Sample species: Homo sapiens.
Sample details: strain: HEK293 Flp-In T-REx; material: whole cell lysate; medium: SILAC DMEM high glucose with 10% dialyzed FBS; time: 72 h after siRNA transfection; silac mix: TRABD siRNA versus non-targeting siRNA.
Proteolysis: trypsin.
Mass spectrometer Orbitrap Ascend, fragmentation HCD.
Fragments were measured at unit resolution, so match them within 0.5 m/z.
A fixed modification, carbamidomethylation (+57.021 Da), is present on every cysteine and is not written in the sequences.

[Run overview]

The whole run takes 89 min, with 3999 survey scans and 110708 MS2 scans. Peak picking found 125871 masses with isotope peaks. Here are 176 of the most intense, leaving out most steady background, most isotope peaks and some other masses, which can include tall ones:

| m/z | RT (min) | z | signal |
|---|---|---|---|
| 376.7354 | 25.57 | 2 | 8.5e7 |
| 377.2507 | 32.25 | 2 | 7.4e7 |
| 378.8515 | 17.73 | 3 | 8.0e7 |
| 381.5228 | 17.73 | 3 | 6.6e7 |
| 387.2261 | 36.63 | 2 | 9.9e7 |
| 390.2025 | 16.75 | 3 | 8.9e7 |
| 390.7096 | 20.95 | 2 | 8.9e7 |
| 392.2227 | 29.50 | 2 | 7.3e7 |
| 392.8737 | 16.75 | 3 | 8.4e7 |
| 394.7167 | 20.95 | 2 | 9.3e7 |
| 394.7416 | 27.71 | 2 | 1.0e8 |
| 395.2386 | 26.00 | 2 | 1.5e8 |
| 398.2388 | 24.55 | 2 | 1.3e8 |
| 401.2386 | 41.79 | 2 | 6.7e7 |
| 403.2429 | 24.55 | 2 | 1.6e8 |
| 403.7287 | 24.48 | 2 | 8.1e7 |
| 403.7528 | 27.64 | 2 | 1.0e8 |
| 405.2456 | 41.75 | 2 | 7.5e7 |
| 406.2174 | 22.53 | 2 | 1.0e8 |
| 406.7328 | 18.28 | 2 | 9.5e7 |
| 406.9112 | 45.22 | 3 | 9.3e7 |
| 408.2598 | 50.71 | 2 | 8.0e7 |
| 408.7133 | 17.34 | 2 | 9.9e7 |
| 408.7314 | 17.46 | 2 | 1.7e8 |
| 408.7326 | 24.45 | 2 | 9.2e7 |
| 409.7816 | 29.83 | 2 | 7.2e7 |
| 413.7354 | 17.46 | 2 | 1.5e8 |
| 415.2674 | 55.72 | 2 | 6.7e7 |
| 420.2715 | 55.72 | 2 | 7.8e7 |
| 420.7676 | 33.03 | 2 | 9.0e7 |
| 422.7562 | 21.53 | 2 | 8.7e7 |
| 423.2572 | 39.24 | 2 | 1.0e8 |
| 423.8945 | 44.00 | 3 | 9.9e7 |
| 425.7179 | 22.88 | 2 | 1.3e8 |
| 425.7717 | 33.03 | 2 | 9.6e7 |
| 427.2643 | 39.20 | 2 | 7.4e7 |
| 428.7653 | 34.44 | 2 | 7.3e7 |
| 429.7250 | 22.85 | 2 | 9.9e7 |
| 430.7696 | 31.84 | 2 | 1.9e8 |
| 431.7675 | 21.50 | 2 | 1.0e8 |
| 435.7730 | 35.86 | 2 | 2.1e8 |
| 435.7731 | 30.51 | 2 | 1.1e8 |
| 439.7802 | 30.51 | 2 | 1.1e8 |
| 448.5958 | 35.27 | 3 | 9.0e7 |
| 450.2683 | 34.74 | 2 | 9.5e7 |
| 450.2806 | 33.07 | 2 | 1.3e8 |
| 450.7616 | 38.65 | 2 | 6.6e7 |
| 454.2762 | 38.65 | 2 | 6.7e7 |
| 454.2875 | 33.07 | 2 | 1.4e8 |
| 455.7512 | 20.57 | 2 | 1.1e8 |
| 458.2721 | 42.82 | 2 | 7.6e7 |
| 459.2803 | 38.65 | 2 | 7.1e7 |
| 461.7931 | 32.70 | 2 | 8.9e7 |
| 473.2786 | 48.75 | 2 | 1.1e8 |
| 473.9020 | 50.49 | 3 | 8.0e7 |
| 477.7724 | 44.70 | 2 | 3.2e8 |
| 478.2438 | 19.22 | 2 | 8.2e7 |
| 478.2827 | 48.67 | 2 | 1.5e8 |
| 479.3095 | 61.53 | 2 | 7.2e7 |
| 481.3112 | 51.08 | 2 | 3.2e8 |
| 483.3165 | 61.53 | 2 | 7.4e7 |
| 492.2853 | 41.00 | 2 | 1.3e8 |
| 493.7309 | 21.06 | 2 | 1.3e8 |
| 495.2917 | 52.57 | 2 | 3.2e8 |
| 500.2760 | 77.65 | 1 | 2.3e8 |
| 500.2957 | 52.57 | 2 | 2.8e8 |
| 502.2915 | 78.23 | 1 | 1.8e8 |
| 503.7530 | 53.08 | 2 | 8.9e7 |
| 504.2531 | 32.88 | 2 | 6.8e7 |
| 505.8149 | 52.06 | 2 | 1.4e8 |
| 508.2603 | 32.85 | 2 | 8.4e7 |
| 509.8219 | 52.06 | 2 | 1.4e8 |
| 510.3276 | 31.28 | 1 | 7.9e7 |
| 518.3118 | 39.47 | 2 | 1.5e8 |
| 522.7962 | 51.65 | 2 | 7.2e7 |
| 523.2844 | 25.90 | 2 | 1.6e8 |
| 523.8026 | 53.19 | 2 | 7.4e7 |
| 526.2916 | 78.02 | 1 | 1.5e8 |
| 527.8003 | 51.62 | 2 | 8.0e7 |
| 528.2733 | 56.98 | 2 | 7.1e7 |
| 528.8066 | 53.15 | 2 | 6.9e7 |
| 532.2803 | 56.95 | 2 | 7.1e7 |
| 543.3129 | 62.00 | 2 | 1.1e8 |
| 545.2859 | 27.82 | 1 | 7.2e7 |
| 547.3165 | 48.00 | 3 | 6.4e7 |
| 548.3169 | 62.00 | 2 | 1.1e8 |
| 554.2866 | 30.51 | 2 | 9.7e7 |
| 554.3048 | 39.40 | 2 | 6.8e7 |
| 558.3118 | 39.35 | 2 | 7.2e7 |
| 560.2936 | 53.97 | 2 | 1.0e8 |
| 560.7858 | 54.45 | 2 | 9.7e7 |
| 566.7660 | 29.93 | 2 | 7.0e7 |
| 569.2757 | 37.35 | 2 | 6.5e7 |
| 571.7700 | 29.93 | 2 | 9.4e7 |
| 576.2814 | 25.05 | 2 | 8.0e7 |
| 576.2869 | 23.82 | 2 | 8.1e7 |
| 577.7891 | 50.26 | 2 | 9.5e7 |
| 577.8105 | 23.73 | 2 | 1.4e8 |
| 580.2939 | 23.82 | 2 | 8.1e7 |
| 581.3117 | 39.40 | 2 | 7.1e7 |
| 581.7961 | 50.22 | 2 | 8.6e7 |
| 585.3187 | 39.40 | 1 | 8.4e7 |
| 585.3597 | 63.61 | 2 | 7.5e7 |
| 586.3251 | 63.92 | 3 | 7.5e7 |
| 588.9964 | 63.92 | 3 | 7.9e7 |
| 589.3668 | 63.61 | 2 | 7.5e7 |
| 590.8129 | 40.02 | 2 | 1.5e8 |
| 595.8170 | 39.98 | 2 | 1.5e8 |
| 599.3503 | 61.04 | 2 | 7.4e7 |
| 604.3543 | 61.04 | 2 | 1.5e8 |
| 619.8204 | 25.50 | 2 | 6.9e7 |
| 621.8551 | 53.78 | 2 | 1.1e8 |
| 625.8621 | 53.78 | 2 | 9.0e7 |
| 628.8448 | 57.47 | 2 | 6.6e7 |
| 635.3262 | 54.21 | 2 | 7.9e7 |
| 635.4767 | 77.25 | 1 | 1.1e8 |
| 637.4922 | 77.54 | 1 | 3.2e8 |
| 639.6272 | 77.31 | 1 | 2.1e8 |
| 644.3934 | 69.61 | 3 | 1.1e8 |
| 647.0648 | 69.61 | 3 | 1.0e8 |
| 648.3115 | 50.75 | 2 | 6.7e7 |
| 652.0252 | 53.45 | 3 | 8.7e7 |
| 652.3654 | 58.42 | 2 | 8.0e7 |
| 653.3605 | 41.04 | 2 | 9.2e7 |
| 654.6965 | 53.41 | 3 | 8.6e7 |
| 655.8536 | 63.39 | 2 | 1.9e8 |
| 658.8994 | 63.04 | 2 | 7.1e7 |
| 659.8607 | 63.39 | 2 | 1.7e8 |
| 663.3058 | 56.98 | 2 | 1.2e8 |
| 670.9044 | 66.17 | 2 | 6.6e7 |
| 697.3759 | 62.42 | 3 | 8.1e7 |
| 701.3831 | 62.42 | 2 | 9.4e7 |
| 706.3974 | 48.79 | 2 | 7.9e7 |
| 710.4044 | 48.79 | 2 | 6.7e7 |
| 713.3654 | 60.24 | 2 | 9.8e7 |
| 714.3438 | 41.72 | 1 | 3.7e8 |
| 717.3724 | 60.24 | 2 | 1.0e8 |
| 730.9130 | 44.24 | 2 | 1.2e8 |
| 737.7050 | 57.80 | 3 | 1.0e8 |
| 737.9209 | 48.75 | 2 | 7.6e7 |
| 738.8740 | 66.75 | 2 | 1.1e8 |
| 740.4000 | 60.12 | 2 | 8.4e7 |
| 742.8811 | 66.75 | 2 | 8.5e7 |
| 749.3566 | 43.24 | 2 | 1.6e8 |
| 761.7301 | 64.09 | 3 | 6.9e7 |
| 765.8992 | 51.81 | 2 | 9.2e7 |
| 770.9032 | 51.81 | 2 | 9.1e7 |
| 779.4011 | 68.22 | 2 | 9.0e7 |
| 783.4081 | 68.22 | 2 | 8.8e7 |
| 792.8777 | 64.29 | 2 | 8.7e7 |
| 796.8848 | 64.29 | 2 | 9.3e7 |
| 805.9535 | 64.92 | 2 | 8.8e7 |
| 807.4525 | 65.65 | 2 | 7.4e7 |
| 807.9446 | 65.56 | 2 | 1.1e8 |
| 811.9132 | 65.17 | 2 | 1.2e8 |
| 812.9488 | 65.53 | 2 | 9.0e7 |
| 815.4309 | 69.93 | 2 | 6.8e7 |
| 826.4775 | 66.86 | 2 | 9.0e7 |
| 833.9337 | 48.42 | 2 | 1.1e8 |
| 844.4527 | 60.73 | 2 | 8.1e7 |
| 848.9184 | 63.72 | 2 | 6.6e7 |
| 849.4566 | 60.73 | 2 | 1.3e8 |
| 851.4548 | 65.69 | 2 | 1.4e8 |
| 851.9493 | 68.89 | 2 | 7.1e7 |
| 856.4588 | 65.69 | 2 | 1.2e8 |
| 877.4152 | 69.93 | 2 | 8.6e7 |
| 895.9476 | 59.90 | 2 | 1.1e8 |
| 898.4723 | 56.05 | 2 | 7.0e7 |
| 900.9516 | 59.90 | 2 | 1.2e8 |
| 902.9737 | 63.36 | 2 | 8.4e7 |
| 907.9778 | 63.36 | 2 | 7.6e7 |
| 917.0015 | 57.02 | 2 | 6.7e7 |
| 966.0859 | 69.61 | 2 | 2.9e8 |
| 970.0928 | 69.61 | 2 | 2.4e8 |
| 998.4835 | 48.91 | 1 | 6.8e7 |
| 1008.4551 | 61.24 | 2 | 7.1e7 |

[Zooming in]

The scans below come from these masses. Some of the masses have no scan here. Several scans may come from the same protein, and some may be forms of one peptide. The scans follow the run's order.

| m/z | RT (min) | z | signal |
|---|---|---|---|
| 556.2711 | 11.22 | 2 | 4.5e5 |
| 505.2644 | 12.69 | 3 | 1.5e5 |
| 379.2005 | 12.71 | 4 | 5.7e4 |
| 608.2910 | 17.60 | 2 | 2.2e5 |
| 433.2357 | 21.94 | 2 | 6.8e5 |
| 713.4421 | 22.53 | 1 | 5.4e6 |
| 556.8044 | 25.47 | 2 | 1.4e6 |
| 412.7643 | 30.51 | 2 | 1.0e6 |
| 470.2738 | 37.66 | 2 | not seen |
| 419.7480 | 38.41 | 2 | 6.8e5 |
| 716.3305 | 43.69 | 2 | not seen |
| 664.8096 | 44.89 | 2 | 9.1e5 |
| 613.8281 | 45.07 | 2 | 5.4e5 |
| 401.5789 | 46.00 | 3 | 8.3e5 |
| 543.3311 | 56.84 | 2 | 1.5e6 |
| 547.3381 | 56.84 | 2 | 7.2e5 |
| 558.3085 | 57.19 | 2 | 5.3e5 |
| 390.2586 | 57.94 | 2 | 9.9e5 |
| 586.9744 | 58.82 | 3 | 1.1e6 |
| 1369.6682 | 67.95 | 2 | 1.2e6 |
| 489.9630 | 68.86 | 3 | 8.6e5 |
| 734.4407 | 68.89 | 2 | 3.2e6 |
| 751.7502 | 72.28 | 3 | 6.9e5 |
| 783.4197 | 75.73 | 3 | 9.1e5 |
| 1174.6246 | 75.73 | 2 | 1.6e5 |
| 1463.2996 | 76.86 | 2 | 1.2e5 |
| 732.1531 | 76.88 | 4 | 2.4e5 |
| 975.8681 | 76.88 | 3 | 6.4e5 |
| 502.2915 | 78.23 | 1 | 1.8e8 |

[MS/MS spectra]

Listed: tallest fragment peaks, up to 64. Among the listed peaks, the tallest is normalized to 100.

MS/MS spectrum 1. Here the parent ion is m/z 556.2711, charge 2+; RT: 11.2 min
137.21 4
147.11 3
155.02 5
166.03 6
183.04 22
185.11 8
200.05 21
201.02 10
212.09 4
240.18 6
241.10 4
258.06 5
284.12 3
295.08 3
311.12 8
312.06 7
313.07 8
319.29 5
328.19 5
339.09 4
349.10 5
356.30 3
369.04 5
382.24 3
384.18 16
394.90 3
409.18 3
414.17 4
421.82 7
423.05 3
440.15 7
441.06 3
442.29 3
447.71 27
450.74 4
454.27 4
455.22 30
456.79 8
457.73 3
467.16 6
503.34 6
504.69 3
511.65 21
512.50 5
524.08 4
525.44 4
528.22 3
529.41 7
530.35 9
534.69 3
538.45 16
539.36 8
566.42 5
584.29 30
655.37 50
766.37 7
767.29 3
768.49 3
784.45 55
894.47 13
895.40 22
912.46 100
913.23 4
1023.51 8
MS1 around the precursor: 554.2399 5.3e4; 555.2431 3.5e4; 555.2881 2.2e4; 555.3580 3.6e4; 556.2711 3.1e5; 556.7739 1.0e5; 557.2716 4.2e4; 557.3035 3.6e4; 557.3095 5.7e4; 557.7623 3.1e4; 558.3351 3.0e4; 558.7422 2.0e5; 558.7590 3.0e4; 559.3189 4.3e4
Assignment: AQQEAEAAQR[Label:13C(6)15N(4)] - 0.99
Source protein: Tubulin-folding cofactor B (TBCB, Q99426)
Assignments:
912.46: y8
784.45: y7
655.37: y6
584.29: y5
455.22: y4
447.71: y8-H2O(2+)
895.40: y8-NH3
183.04: b2-NH3
511.65: y9-H2O(2+)
200.05: b2
384.18: y3
894.47: y8-H2O
185.11: y1
1023.51: y9-NH3
311.12: b3-NH3
456.79: y8(2+)
313.07: y2
766.37: y7-H2O
440.15: b4-NH3
528.22: b5
295.08: y2-H2O

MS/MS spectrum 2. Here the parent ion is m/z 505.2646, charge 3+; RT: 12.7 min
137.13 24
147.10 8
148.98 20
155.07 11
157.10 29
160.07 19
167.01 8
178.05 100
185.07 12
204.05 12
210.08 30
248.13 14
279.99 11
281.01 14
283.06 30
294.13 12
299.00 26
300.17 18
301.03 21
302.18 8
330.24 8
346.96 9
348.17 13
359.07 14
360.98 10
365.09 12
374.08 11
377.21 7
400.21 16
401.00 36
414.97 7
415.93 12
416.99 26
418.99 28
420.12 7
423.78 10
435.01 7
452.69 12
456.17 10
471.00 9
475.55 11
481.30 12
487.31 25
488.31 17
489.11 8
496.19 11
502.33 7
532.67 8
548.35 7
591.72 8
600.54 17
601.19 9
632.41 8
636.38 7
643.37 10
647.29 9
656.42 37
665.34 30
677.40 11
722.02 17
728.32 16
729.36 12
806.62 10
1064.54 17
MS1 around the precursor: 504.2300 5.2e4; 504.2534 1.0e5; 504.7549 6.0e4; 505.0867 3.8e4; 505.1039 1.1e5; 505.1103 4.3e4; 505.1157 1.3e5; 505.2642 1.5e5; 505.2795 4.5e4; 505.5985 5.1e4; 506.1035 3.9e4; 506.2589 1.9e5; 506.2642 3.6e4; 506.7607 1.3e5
Assignment: ALEK[Label:13C(6)15N(2)]EEEEEK[Label:13C(6)15N(2)]QK[Label:13C(6)15N(2)] - 0.99
Source protein: Pre-mRNA-processing factor 40 homolog A (PRPF40A, O75400)
Assignments:
656.42: y10-H2O(2+)
401.00: y9(3+)
665.34: y10(2+)
283.06: y2
210.08: y3(2+)
157.10: a2
418.99: b7(2+) or y3
1064.54: y8
722.02: y11(2+)
185.07: b2
677.40: y5
155.07: y1
601.19: y9(2+)
167.01: b2-H2O
532.67: y8(2+)

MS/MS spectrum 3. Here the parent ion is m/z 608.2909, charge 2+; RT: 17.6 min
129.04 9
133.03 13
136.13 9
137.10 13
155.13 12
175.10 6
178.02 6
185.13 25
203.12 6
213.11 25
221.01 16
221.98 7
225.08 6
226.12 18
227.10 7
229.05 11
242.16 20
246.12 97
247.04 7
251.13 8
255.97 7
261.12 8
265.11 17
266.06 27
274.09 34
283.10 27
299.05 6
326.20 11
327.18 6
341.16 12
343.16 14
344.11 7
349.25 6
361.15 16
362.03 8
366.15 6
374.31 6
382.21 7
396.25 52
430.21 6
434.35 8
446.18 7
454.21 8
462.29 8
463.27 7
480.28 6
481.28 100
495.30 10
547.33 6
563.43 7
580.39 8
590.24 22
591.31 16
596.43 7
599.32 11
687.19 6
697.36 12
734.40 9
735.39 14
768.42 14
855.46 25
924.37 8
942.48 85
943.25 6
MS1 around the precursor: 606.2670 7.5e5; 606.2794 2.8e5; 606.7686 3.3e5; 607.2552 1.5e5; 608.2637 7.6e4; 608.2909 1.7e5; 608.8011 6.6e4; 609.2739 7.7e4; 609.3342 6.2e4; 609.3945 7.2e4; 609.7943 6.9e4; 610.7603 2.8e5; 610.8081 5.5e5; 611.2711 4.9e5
Assignment: CLSSATDPQTK[Label:13C(6)15N(2)] - 0.98
Source protein: Protein transport protein Sec31A (SEC31A, O94979)
Assignments:
481.28: y4
246.12: a2
942.48: y9
274.09: b2
855.46: y8
361.15: b3
343.16: b3-H2O
768.42: y7
735.39: b7
137.10: y1-H2O
133.03: a1
697.36: y6
155.13: y1
599.32: precursor-H2O(2+)
924.37: y9-H2O
596.43: y5
349.25: y6(2+)
366.15: y3-H2O
430.21: b4-H2O

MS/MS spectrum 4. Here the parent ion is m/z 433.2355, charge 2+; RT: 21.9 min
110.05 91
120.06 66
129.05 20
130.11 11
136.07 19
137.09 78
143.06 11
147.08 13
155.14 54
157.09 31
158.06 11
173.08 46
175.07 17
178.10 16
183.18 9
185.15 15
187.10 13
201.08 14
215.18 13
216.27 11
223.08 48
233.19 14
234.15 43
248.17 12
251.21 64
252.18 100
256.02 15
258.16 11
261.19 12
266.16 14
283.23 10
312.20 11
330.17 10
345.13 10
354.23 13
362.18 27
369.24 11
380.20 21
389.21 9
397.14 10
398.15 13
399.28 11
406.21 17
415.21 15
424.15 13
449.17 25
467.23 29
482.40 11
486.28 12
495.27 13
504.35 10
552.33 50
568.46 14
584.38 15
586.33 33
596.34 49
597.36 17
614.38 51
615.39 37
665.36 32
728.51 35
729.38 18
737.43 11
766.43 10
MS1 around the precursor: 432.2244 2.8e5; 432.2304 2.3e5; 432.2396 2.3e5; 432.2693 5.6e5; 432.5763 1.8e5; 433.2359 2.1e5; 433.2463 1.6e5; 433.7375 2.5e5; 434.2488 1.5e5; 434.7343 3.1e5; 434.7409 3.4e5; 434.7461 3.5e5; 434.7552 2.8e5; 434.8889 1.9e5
Assignment: HLESFPK[Label:13C(6)15N(2)] - 0.99
Source protein: Small ribosomal subunit protein mS31 (MRPS31, Q92665)
Assignments:
252.18: y2
137.09: y1-H2O
120.06: imm. F
251.21: b2
155.14: y1
614.38: b5
596.34: b5-H2O
223.08: a2
234.15: y2-H2O or b4(2+)
615.39: y5
728.51: y6
467.23: b4
362.18: b3-H2O
449.17: b4-H2O
380.20: b3
729.38: y6 isotope
233.19: b2-H2O
486.28: y4
399.28: y3

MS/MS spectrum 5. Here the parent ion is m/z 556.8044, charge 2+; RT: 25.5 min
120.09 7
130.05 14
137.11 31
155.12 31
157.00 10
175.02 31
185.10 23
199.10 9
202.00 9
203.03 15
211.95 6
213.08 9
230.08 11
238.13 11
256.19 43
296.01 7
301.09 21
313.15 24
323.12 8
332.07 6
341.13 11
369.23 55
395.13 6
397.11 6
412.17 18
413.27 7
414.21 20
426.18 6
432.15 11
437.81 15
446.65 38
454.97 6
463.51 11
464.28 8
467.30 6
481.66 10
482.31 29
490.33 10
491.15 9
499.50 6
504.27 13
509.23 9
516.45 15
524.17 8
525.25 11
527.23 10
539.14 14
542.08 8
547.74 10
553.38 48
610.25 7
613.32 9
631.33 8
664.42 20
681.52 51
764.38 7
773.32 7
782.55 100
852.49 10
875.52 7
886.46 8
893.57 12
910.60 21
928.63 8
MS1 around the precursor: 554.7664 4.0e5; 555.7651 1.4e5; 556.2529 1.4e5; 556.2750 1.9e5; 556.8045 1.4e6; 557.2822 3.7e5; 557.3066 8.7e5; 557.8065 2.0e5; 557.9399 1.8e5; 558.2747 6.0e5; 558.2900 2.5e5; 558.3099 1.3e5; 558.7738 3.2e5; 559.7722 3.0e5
Assignment: DSQTQAILTK[Label:13C(6)15N(2)] - 0.99
Source protein: COP9 signalosome complex subunit 1 (GPS1, Q13098)
Assignments:
782.55: y7
369.23: y3
681.52: y6
553.38: y5
256.19: y2
175.02: a2
137.11: y1-H2O
155.12: y1
482.31: y4
313.15: b3-H2O
185.10: b2-H2O
910.60: y8
664.42: y6-NH3
414.21: b4-H2O
203.03: b2
432.15: b4
238.13: y2-H2O
547.74: precursor-H2O(2+)
613.32: b6-H2O
631.33: b6
542.08: b5-H2O
764.38: y7-H2O
499.50: y9(2+)

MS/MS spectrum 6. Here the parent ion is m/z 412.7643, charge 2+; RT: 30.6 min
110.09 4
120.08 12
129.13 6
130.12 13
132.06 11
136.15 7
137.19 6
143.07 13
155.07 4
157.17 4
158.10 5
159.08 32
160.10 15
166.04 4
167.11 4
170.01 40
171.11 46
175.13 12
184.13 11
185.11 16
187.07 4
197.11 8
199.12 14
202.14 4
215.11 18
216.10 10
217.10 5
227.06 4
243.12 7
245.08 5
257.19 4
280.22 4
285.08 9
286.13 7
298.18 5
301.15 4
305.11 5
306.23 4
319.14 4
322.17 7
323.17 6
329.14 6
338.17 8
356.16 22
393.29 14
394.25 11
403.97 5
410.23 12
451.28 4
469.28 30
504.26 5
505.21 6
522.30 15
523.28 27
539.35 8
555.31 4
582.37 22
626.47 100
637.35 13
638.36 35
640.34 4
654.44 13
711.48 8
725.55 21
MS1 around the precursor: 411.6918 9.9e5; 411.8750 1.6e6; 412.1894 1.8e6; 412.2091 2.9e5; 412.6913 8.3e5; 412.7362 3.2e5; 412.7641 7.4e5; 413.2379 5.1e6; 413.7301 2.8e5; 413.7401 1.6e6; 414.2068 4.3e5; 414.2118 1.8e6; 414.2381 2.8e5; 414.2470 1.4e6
Assignment: VVSQLIR[Label:13C(6)15N(4)] - 0.60 / VVSQLLR[Label:13C(6)15N(4)] - 0.35
Mass alone cannot separate the I and L versions.
Source protein: Ubiquitin carboxyl-terminal hydrolase 9X (USP9X, Q93008) (or a close relative)
Assignments for the leading candidate:
626.47: y5
171.11: a2
725.55: y6
185.11: y1
522.30: y4-NH3
393.29: y3-H2O
199.12: b2
539.35: y4
298.18: y2
280.22: y2-H2O
640.34: b6
167.11: y1-H2O

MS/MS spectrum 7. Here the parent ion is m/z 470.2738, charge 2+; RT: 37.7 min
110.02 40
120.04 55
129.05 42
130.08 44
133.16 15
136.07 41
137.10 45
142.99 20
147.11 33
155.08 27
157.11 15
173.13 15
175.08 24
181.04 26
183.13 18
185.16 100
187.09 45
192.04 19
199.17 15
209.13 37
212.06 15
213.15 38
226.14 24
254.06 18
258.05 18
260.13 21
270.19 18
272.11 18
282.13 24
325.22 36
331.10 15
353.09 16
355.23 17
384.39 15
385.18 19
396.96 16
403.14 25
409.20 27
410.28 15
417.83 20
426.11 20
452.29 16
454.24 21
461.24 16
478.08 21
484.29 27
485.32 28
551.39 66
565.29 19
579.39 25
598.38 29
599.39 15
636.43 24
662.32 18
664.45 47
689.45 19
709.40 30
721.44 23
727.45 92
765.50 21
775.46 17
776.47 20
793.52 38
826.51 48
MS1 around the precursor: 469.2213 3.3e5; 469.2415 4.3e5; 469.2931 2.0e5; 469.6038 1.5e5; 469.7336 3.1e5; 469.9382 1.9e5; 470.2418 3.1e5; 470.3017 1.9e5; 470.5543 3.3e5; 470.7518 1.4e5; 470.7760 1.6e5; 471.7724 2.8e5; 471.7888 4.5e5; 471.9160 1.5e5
Assignment: LVELCVAK[Label:13C(6)15N(2)] - 0.99
Source protein: Ubiquitin carboxyl-terminal hydrolase 9X (USP9X, Q93008) (or a close relative)
Assignments:
185.16: a2
727.45: y6
826.51: y7
137.10: y1-H2O
213.15: b2
325.22: y3
709.40: y6-H2O
598.38: y5
485.32: y4
155.08: y1
226.14: y2
461.24: precursor-H2O(2+)

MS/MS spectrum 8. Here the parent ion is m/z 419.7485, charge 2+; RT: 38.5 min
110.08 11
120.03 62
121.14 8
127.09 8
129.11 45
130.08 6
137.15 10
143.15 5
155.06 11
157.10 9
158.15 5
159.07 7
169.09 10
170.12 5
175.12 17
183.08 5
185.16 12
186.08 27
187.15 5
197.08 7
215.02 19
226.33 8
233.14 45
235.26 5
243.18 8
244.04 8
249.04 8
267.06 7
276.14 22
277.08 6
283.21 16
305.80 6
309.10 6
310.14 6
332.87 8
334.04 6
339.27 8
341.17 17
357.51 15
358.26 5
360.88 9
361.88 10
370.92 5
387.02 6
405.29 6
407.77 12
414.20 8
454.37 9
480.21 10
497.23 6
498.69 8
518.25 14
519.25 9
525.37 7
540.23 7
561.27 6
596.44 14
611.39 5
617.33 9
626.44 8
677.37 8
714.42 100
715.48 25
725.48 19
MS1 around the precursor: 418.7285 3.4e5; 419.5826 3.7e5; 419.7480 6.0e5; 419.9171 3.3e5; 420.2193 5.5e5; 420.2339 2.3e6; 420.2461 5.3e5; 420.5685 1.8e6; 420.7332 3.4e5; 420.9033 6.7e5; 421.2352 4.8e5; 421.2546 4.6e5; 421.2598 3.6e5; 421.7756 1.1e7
Assignment: IEAAIWK[Label:13C(6)15N(2)] - 0.90
Source protein: Large ribosomal subunit protein bL19m (MRPL19, P49406)
Assignments:
725.48: y6
341.17: y2
596.44: y5
155.06: y1
137.15: y1-H2O
454.37: y3
243.18: b2
525.37: y4
159.07: imm. W

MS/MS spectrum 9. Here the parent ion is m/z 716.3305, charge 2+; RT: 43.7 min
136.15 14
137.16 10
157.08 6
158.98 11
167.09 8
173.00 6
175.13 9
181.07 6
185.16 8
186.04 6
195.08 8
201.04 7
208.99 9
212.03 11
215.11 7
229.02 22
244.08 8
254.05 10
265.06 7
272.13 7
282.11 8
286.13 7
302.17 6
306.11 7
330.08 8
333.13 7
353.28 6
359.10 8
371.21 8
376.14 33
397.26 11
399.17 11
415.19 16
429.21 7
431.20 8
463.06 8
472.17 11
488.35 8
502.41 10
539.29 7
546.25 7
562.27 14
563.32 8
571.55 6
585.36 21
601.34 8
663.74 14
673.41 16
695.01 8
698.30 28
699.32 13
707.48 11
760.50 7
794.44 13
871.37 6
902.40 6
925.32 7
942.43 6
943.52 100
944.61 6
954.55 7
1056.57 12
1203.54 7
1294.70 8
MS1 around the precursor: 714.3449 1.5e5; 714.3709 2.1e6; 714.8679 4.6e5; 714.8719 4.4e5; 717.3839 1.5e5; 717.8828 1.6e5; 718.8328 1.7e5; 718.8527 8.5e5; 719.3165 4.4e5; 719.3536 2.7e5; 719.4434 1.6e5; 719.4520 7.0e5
Assignment: NNFLPNADMETR[Label:13C(6)15N(4)] - 0.99
Source protein: Ubiquitin carboxyl-terminal hydrolase 9X (USP9X, Q93008)
Assignments:
943.52: y8
376.14: b3
229.02: b2
415.19: y3
1056.57: y9
707.48: precursor-H2O(2+)
472.17: b4-NH3 or y8(2+)
212.03: b2-NH3
397.26: y3-H2O
167.09: y1-H2O
185.16: y1
359.10: b3-NH3
925.32: y8-H2O
201.04: a2
1203.54: y10
546.25: y4
286.13: y2
944.61: y8 isotope

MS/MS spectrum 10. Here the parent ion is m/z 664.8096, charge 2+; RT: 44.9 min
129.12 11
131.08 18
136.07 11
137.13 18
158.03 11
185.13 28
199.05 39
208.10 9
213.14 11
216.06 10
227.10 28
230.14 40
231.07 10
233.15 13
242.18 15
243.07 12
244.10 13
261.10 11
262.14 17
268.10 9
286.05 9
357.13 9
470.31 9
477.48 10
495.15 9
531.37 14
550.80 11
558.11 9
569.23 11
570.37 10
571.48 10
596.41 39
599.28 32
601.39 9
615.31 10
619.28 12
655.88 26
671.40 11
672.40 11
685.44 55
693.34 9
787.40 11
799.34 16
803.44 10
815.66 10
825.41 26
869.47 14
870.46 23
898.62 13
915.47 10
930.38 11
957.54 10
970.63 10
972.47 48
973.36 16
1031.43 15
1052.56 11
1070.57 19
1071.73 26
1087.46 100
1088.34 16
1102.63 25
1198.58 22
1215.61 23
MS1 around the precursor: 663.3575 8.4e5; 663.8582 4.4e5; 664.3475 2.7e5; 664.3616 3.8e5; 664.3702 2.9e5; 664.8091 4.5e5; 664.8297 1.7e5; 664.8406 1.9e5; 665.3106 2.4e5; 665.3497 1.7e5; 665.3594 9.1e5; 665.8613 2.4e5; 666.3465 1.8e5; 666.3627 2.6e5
Assignment: IQDFNDTFYR[Label:13C(6)15N(4)] - 0.99
Source protein: NEDD8-activating enzyme E1 catalytic subunit (UBA3, Q8TBC4)
Assignments:
1087.46: y8
972.47: y7
596.41: y4
599.28: y9-H2O(2+)
185.13: y1
825.41: y6
655.88: precursor-H2O(2+)
1215.61: y9
1088.34: y8 isotope
973.36: y7 isotope
242.18: b2
136.07: imm. Y
495.15: y3
693.34: y5-H2O
357.13: b3

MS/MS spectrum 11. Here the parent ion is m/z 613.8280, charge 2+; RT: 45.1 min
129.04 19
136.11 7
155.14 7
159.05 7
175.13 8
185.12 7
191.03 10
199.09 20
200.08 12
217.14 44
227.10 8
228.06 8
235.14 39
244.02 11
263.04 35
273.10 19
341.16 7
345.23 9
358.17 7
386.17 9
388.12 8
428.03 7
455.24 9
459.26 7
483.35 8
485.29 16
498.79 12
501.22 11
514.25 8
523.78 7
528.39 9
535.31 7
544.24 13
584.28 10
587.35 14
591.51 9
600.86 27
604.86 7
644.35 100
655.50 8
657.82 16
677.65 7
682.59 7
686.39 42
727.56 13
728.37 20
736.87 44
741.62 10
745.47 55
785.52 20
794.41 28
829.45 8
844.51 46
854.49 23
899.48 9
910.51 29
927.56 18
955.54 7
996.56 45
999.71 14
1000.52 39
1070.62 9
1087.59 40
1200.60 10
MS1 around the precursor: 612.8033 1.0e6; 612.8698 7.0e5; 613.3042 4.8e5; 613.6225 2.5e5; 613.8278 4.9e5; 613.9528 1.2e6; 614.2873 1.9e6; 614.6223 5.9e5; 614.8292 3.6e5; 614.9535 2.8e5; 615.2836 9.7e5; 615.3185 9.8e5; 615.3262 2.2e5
Assignment: ILTDEAVSGWK[Label:13C(6)15N(2)] - 0.80
Source protein: Ubiquitin carboxyl-terminal hydrolase 9X (USP9X, Q93008), if the peptide is right
Assignments:
1000.52: y9
199.09: a2
485.29: y4
584.28: y5
899.48: y8
829.45: b8
227.10: b2
655.50: y6
159.05: imm. W
341.16: y2
604.86: precursor-H2O(2+)
155.14: y1

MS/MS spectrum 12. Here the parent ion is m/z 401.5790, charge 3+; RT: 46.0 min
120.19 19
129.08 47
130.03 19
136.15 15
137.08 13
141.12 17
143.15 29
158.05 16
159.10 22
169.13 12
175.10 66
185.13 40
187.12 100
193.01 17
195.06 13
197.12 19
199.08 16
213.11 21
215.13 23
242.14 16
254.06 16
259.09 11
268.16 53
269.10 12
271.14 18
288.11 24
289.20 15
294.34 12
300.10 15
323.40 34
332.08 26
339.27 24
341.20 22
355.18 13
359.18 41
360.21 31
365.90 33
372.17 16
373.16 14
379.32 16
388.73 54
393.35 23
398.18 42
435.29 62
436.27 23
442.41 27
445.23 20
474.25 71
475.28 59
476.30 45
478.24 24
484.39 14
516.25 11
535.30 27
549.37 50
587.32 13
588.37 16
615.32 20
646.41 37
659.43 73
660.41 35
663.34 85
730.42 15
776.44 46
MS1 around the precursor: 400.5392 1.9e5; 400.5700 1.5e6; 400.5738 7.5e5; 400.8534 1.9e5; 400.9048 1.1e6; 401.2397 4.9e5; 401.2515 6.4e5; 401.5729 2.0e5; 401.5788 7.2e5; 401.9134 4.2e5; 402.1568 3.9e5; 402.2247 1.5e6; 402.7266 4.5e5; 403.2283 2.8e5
Assignment: TLVLLGAHGVGR[Label:13C(6)15N(4)] - 0.99
Source protein: Peripheral plasma membrane protein CASK (CASK, O14936)
Assignments:
187.12: a2
663.34: y7
388.73: y8(2+)
268.16: y5(2+)
776.44: y8
398.18: y4
185.13: y1
535.30: y5
215.13: b2
341.20: y3
445.23: y9(2+)
197.12: b2-H2O
242.14: y2

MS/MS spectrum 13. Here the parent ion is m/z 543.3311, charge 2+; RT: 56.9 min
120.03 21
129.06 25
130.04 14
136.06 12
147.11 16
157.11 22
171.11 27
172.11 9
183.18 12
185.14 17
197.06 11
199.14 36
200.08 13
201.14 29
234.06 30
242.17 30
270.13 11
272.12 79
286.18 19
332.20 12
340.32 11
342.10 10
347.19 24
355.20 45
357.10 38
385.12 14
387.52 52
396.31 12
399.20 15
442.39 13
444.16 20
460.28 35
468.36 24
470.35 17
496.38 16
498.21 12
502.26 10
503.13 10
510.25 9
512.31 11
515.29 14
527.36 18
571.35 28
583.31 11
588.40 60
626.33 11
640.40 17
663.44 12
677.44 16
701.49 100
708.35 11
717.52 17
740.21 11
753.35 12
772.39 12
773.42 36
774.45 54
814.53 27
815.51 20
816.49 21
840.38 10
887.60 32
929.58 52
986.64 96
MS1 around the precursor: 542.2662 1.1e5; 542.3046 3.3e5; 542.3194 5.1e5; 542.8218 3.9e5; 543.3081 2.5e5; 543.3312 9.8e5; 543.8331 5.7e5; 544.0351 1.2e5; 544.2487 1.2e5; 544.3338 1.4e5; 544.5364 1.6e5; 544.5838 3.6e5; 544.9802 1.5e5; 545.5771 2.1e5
Assignment: VGDIIQIISK - 0.99
Source protein: Peripheral plasma membrane protein CASK (CASK, O14936)
Assignments:
701.49: y6
986.64: y9
272.12: b3
588.40: y5
929.58: y8
460.28: y4
234.06: y2
571.35: y5-NH3
814.53: y7
129.06: a2 or y1-H2O
347.19: y3
157.11: b2
147.11: y1
385.12: b4
498.21: b5
626.33: b6

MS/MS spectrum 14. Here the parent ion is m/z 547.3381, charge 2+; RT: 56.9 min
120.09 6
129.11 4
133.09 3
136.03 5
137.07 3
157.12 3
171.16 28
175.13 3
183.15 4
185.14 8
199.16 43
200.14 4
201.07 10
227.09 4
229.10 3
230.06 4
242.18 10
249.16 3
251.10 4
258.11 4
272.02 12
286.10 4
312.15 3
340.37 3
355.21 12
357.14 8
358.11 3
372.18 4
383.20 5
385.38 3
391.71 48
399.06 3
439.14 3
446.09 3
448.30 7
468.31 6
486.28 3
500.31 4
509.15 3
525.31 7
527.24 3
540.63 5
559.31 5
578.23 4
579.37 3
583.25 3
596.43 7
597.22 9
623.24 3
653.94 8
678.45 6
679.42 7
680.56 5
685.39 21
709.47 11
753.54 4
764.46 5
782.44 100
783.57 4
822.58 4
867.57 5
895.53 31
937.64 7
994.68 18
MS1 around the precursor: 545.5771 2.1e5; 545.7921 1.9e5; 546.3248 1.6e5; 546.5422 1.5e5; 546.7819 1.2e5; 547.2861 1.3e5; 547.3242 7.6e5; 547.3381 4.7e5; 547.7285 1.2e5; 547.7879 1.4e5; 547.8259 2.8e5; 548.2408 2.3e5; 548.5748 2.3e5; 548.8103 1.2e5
Relative to scan 13, the neutral mass is about 8.01 Da heavier. Shared peaks include scan 13's b2 and b3. Moved by the same mass: scan 13's y2 to 242.18, y3 to 355.21, y4 to 468.31, y5 to 596.43, y6 to 709.47.
Assignment: VGDIIQIISK[Label:13C(6)15N(2)] - 0.90
Source protein: Peripheral plasma membrane protein CASK (CASK, O14936)
Assignments:
994.68: y9
272.02: b3
355.21: y3
709.47: y6
242.18: y2
357.14: a4
937.64: y8
596.43: y5
468.31: y4
822.58: y7
129.11: a2
157.12: b2

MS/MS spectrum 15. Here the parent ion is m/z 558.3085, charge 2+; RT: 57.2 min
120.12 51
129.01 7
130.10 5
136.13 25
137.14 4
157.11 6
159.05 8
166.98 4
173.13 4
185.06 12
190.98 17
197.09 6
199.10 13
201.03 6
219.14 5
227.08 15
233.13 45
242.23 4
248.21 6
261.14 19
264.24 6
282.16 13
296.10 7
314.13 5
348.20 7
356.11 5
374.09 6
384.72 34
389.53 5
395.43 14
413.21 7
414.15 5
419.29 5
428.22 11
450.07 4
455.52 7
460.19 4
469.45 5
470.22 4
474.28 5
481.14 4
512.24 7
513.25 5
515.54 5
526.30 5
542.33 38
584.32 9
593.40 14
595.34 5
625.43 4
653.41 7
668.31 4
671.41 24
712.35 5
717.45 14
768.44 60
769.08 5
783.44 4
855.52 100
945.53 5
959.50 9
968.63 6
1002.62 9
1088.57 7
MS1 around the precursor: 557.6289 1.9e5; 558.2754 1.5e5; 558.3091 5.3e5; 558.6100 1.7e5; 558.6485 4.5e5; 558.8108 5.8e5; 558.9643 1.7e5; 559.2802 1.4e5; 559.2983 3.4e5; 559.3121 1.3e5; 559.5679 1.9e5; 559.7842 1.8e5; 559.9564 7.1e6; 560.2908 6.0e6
Assignment: FLSPEFIPR[Label:13C(6)15N(4)] - 0.99
Source protein: Large ribosomal subunit protein bL19m (MRPL19, P49406)
Assignments:
855.52: y7
768.44: y6
233.13: a2
542.33: y4
384.72: y6(2+)
671.41: y5
261.14: b2
395.43: y3
282.16: y2
185.06: y1
428.22: y7(2+) or b4-NH3
348.20: b3
653.41: y5-H2O
968.63: y8
264.24: y2-H2O

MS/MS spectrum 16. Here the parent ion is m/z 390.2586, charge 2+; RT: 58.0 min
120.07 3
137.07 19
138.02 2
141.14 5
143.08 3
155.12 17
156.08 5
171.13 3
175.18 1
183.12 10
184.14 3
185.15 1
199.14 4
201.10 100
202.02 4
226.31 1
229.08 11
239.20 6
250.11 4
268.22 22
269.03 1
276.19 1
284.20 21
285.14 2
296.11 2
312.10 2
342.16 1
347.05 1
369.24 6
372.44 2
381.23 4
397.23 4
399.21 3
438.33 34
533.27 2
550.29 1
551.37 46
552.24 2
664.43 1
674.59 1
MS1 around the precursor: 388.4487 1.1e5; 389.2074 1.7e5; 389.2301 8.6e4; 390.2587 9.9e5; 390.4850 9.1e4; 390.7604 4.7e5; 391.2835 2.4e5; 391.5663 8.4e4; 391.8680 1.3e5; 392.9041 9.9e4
Assignment: DLLGIIK[Label:13C(6)15N(2)] - 0.98
Source protein: Small ribosomal subunit protein mS31 (MRPS31, Q92665) (or a close relative)
Assignments:
201.10: a2
551.37: y5
438.33: y4
268.22: y2
137.07: y1-H2O
155.12: y1
229.08: b2
250.11: y2-H2O
399.21: b4
552.24: y5 isotope

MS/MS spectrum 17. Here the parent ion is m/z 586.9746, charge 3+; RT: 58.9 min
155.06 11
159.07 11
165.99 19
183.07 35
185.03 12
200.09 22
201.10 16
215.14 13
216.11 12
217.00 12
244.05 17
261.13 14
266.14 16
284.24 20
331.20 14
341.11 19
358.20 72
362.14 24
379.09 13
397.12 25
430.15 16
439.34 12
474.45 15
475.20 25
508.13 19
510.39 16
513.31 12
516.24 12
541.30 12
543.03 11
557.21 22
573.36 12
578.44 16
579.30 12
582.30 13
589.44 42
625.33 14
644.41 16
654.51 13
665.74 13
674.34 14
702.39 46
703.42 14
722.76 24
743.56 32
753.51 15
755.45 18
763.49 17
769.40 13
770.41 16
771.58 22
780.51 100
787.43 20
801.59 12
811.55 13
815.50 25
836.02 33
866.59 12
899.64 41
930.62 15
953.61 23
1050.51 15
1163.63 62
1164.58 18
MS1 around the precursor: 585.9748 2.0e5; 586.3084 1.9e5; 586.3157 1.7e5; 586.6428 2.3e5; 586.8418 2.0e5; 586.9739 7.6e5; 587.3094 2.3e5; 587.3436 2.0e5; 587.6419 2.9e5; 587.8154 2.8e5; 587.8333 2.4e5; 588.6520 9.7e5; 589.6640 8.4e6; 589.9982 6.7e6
Assignment: AQDGSHPLSLQDLIEK[Label:13C(6)15N(2)] - 0.99
Source protein: Protein transport protein Sec31A (SEC31A, O94979)
Assignments:
780.51: y14(2+)
1163.63: y10
183.07: b2-NH3
397.12: y3
722.76: y13(2+)
953.61: y8
200.09: b2
284.24: y2
1164.58: y10 isotope
266.14: y2-H2O
510.39: y4
753.51: y6
625.33: y5 or b12(2+)
582.30: y10(2+)
866.59: y7
155.06: y1

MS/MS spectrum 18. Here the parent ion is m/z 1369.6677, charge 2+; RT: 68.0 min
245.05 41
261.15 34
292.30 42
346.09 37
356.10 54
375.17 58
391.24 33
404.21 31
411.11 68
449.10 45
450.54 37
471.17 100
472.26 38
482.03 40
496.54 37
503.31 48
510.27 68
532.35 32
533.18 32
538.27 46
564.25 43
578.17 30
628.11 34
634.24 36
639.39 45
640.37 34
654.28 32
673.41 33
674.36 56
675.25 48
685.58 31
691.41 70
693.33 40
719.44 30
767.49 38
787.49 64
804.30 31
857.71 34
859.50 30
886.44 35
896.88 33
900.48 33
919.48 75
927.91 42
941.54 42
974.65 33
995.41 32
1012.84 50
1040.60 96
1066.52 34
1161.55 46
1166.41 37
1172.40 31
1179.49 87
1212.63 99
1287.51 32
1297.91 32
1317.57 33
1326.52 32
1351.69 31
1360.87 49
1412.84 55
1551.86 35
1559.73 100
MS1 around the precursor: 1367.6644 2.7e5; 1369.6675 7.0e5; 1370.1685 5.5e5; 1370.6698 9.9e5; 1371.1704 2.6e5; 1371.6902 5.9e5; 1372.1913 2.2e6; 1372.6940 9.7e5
Assignment: YGAFVK[Label:13C(6)15N(2)]PAVVTVGDFPEEDYGLDEI - 0.90
Source protein: Tubulin-folding cofactor B (TBCB, Q99426)
Assignments:
1040.60: b10
1179.49: y10
674.36: b6
1412.84: b14
1360.87: precursor-H2O(2+)
538.27: b5
941.54: b9
261.15: y2
1326.52: y11

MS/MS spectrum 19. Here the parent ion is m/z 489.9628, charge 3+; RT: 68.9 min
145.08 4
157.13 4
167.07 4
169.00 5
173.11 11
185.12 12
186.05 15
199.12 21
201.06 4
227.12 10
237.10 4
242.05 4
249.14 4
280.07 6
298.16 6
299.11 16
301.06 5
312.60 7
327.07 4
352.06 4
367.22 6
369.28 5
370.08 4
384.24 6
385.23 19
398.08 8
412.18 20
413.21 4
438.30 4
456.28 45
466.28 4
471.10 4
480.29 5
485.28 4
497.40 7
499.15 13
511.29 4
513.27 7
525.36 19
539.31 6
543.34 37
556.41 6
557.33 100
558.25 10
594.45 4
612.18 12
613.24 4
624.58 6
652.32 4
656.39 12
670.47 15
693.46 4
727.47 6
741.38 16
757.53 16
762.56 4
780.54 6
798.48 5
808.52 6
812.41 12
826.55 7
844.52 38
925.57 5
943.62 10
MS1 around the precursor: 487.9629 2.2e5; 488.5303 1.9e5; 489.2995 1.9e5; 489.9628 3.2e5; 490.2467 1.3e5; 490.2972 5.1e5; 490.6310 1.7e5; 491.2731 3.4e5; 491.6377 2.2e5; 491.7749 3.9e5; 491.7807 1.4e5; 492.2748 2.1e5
Assignment: LIGQIVSSITASLR[Label:13C(6)15N(4)] - 0.99
Source protein: Tubulin alpha-1A chain (TUBA1A, Q71U36) (or a close relative)
Assignments:
557.33: y5
456.28: y4
844.52: y8
199.12: a2
412.18: b4
385.23: y3
525.36: b5
757.53: y7
670.47: y6
185.12: y1
943.62: y9
227.12: b2
558.25: y5 isotope
539.31: y5-H2O
367.22: y3-H2O
298.16: y2
798.48: b8
925.57: y9-H2O
413.21: b4 isotope
438.30: y4-H2O
693.46: b7-H2O
167.07: y1-H2O

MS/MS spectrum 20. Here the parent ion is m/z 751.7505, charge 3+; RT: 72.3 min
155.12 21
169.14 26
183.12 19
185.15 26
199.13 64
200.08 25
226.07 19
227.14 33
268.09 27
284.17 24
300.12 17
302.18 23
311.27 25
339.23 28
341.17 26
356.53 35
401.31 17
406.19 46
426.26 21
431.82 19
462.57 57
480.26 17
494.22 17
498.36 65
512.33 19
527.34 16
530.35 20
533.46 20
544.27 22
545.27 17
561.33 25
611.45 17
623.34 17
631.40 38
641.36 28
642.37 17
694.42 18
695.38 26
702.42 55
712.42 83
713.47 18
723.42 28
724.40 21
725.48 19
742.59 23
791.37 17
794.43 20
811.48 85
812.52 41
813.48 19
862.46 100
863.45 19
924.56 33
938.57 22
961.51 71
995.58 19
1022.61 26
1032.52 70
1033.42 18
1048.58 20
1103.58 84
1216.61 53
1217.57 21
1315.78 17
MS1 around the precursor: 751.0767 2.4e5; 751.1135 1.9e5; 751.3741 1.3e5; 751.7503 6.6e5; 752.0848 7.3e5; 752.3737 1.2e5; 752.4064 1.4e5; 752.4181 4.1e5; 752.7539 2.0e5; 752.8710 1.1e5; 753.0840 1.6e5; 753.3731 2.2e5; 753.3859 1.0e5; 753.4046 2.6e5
Assignment: IIPAVASTNAVIAAVCATEVFK[Label:13C(6)15N(2)] - 0.99
Source protein: NEDD8-activating enzyme E1 catalytic subunit (UBA3, Q8TBC4)
Assignments:
862.46: y7
1103.58: y10
961.51: y8
1032.52: y9
199.13: a2
702.42: y6
1216.61: y11
631.40: y5
227.14: b2
284.17: y2-H2O
302.18: y2
938.57: b10
1217.57: y11 isotope
155.12: y1
530.35: y4
431.82: y7(2+)
863.45: y7 isotope
512.33: y4-H2O
1033.42: y9 isotope
401.31: y3
611.45: b13(2+)
494.22: b5
1315.78: y12

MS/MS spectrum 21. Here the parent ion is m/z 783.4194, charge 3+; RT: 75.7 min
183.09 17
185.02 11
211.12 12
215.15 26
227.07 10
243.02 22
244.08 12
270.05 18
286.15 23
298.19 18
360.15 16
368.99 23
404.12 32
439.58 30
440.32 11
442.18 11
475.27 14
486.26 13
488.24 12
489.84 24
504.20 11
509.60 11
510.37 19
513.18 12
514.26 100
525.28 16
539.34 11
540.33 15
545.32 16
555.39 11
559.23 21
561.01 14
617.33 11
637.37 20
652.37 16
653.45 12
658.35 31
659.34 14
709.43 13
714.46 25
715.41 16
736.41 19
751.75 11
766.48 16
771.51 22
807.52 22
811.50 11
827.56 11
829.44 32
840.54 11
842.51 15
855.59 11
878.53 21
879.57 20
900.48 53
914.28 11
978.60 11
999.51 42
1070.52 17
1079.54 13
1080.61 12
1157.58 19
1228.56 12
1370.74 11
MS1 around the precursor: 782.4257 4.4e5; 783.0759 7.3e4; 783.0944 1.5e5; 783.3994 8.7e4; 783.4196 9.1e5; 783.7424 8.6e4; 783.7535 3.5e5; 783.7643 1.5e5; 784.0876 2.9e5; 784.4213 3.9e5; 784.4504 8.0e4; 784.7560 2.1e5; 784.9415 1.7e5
Assignment: IEPLSPELVAAASAVADSLPFDK[Label:13C(6)15N(2)] - 0.99
Source protein: Small ribosomal subunit protein mS31 (MRPS31, Q92665)
Assignments:
514.26: y4
900.48: y8
999.51: y9
829.44: y7
215.15: a2
714.46: y6
243.02: b2
637.37: b6
1157.58: y11
270.05: y2
1070.52: y10
766.48: b7
540.33: b5
561.01: b11(2+)
1228.56: y12
978.60: b9
1370.74: y14

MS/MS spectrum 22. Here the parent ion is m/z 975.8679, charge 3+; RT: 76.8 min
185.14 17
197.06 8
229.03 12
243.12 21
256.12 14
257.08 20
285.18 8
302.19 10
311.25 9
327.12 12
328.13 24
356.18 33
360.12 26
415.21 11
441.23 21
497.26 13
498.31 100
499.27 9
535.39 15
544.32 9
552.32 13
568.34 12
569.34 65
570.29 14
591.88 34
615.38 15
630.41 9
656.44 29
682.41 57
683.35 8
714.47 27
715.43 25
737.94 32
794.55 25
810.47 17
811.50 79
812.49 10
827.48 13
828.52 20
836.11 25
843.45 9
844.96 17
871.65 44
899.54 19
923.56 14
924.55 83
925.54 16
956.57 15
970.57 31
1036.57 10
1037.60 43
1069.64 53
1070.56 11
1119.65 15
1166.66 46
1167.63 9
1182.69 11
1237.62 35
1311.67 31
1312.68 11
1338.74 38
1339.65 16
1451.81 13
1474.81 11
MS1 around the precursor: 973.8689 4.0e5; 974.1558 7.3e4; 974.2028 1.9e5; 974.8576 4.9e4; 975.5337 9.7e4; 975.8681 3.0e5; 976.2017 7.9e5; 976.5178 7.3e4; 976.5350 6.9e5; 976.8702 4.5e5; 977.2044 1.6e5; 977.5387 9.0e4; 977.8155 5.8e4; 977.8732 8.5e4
Assignment: VGAGAPVYLAAVLEYLTAEILELAGNAAR[Label:13C(6)15N(4)] - 0.99
Source protein: Histone H2AX (H2AX, P16104) (or a close relative)
Assignments:
498.31: y5
924.55: y9
811.50: y8
569.34: y6
682.41: y7
1069.64: b12
1166.66: y11
871.65: b18-H2O(2+)
1037.60: y10
1338.74: y13
1237.62: y12
591.88: b13(2+)
356.18: b5
737.94: b15(2+)
1311.67: b14
970.57: b11
656.44: b14(2+)
836.11: b17-H2O(2+)
794.55: b16(2+)
441.23: y4
828.52: b9
899.54: b10
810.47: b9-H2O
844.96: b17(2+)
185.14: y1
1339.65: y13 isotope
925.54: y9 isotope
256.12: y2
570.29: y6 isotope
552.32: b7
1451.81: y14
327.12: y3
1182.69: b13
1474.81: b15
1070.56: b12 isotope
1312.68: b14 isotope
812.49: y8 isotope
1167.63: y11 isotope
499.27: y5 isotope
285.18: b4
683.35: y7 isotope

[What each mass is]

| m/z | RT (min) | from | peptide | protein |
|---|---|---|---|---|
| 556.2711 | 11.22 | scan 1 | AQQEAEAAQR[Label:13C(6)15N(4)] | TBCB |
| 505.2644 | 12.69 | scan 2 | ALEK[Label:13C(6)15N(2)]EEEEEK[Label:13C(6)15N(2)]QK[Label:13C(6)15N(2)] | PRPF40A |
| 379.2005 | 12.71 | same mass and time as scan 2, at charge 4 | ALEK[Label:13C(6)15N(2)]EEEEEK[Label:13C(6)15N(2)]QK[Label:13C(6)15N(2)] | PRPF40A |
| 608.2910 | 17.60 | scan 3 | CLSSATDPQTK[Label:13C(6)15N(2)] | SEC31A |
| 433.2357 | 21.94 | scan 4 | HLESFPK[Label:13C(6)15N(2)] | MRPS31 |
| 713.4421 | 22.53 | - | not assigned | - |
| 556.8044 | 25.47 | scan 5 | DSQTQAILTK[Label:13C(6)15N(2)] | GPS1 |
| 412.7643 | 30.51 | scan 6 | VVSQLIR[Label:13C(6)15N(4)] (I or L uncertain) | USP9X (or a close relative) |
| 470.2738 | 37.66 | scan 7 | LVELCVAK[Label:13C(6)15N(2)] | USP9X (or a close relative) |
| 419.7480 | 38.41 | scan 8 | IEAAIWK[Label:13C(6)15N(2)] | MRPL19 |
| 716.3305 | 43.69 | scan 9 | NNFLPNADMETR[Label:13C(6)15N(4)] | USP9X |
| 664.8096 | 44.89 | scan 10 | IQDFNDTFYR[Label:13C(6)15N(4)] | UBA3 |
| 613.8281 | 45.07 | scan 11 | ILTDEAVSGWK[Label:13C(6)15N(2)] (uncertain) | USP9X, if the peptide is right |
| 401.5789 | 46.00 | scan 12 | TLVLLGAHGVGR[Label:13C(6)15N(4)] | CASK |
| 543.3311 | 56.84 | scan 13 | VGDIIQIISK | CASK |
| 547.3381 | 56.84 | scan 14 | VGDIIQIISK[Label:13C(6)15N(2)] | CASK |
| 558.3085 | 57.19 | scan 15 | FLSPEFIPR[Label:13C(6)15N(4)] | MRPL19 |
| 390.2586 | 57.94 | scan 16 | DLLGIIK[Label:13C(6)15N(2)] | MRPS31 (or a close relative) |
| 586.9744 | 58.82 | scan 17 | AQDGSHPLSLQDLIEK[Label:13C(6)15N(2)] | SEC31A |
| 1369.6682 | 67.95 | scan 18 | YGAFVK[Label:13C(6)15N(2)]PAVVTVGDFPEEDYGLDEI | TBCB |
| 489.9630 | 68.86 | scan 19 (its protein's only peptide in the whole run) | LIGQIVSSITASLR[Label:13C(6)15N(4)] | TUBA1A (or a close relative) (rests on one peptide) |
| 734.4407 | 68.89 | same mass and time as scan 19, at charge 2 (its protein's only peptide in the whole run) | LIGQIVSSITASLR[Label:13C(6)15N(4)] | TUBA1A (or a close relative) (rests on one peptide) |
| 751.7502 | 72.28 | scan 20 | IIPAVASTNAVIAAVCATEVFK[Label:13C(6)15N(2)] | UBA3 |
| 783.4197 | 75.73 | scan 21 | IEPLSPELVAAASAVADSLPFDK[Label:13C(6)15N(2)] | MRPS31 |
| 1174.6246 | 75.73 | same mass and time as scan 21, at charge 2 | IEPLSPELVAAASAVADSLPFDK[Label:13C(6)15N(2)] | MRPS31 |
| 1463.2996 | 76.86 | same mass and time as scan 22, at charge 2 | VGAGAPVYLAAVLEYLTAEILELAGNAAR[Label:13C(6)15N(4)] | H2AX (or a close relative) |
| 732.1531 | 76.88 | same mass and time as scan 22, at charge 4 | VGAGAPVYLAAVLEYLTAEILELAGNAAR[Label:13C(6)15N(4)] | H2AX (or a close relative) |
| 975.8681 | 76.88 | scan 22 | VGAGAPVYLAAVLEYLTAEILELAGNAAR[Label:13C(6)15N(4)] | H2AX (or a close relative) |
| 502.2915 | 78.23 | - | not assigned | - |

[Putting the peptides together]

- Scans 1 and 18: 2 peptides of Tubulin-folding cofactor B (TBCB, Q99426). These scans cover residues 139-148 and 220-244 of its 244 residues.
- Scans 3 and 17: 2 peptides of Protein transport protein Sec31A (SEC31A, O94979). These scans cover residues 708-723 and 1130-1140 of its 1220 residues.
- Scans 4, 16 and 21: 3 peptides of Small ribosomal subunit protein mS31 (MRPS31, Q92665). These scans cover residues 98-104, 148-170 and 337-343 of its 395 residues. 1 of the peptides could also come from a close relative.
- Scans 6, 7 and 9: 3 peptides of Ubiquitin carboxyl-terminal hydrolase 9X (USP9X, Q93008). These scans cover residues 155-162, 1133-1144 and 2231-2237 of its 2554 residues. 2 of the peptides could also come from a close relative. Scan 11 may belong here too.
- Scans 8 and 15: 2 peptides of Large ribosomal subunit protein bL19m (MRPL19, P49406). These scans cover residues 75-83 and 278-284 of its 292 residues.
- Scans 10 and 20: 2 peptides of NEDD8-activating enzyme E1 catalytic subunit (UBA3, Q8TBC4). These scans cover residues 148-157 and 309-330 of its 463 residues.
- Scans 12, 13 and 14: 2 peptides of Peripheral plasma membrane protein CASK (CASK, O14936). These scans cover residues 642-651 and 741-752 of its 926 residues.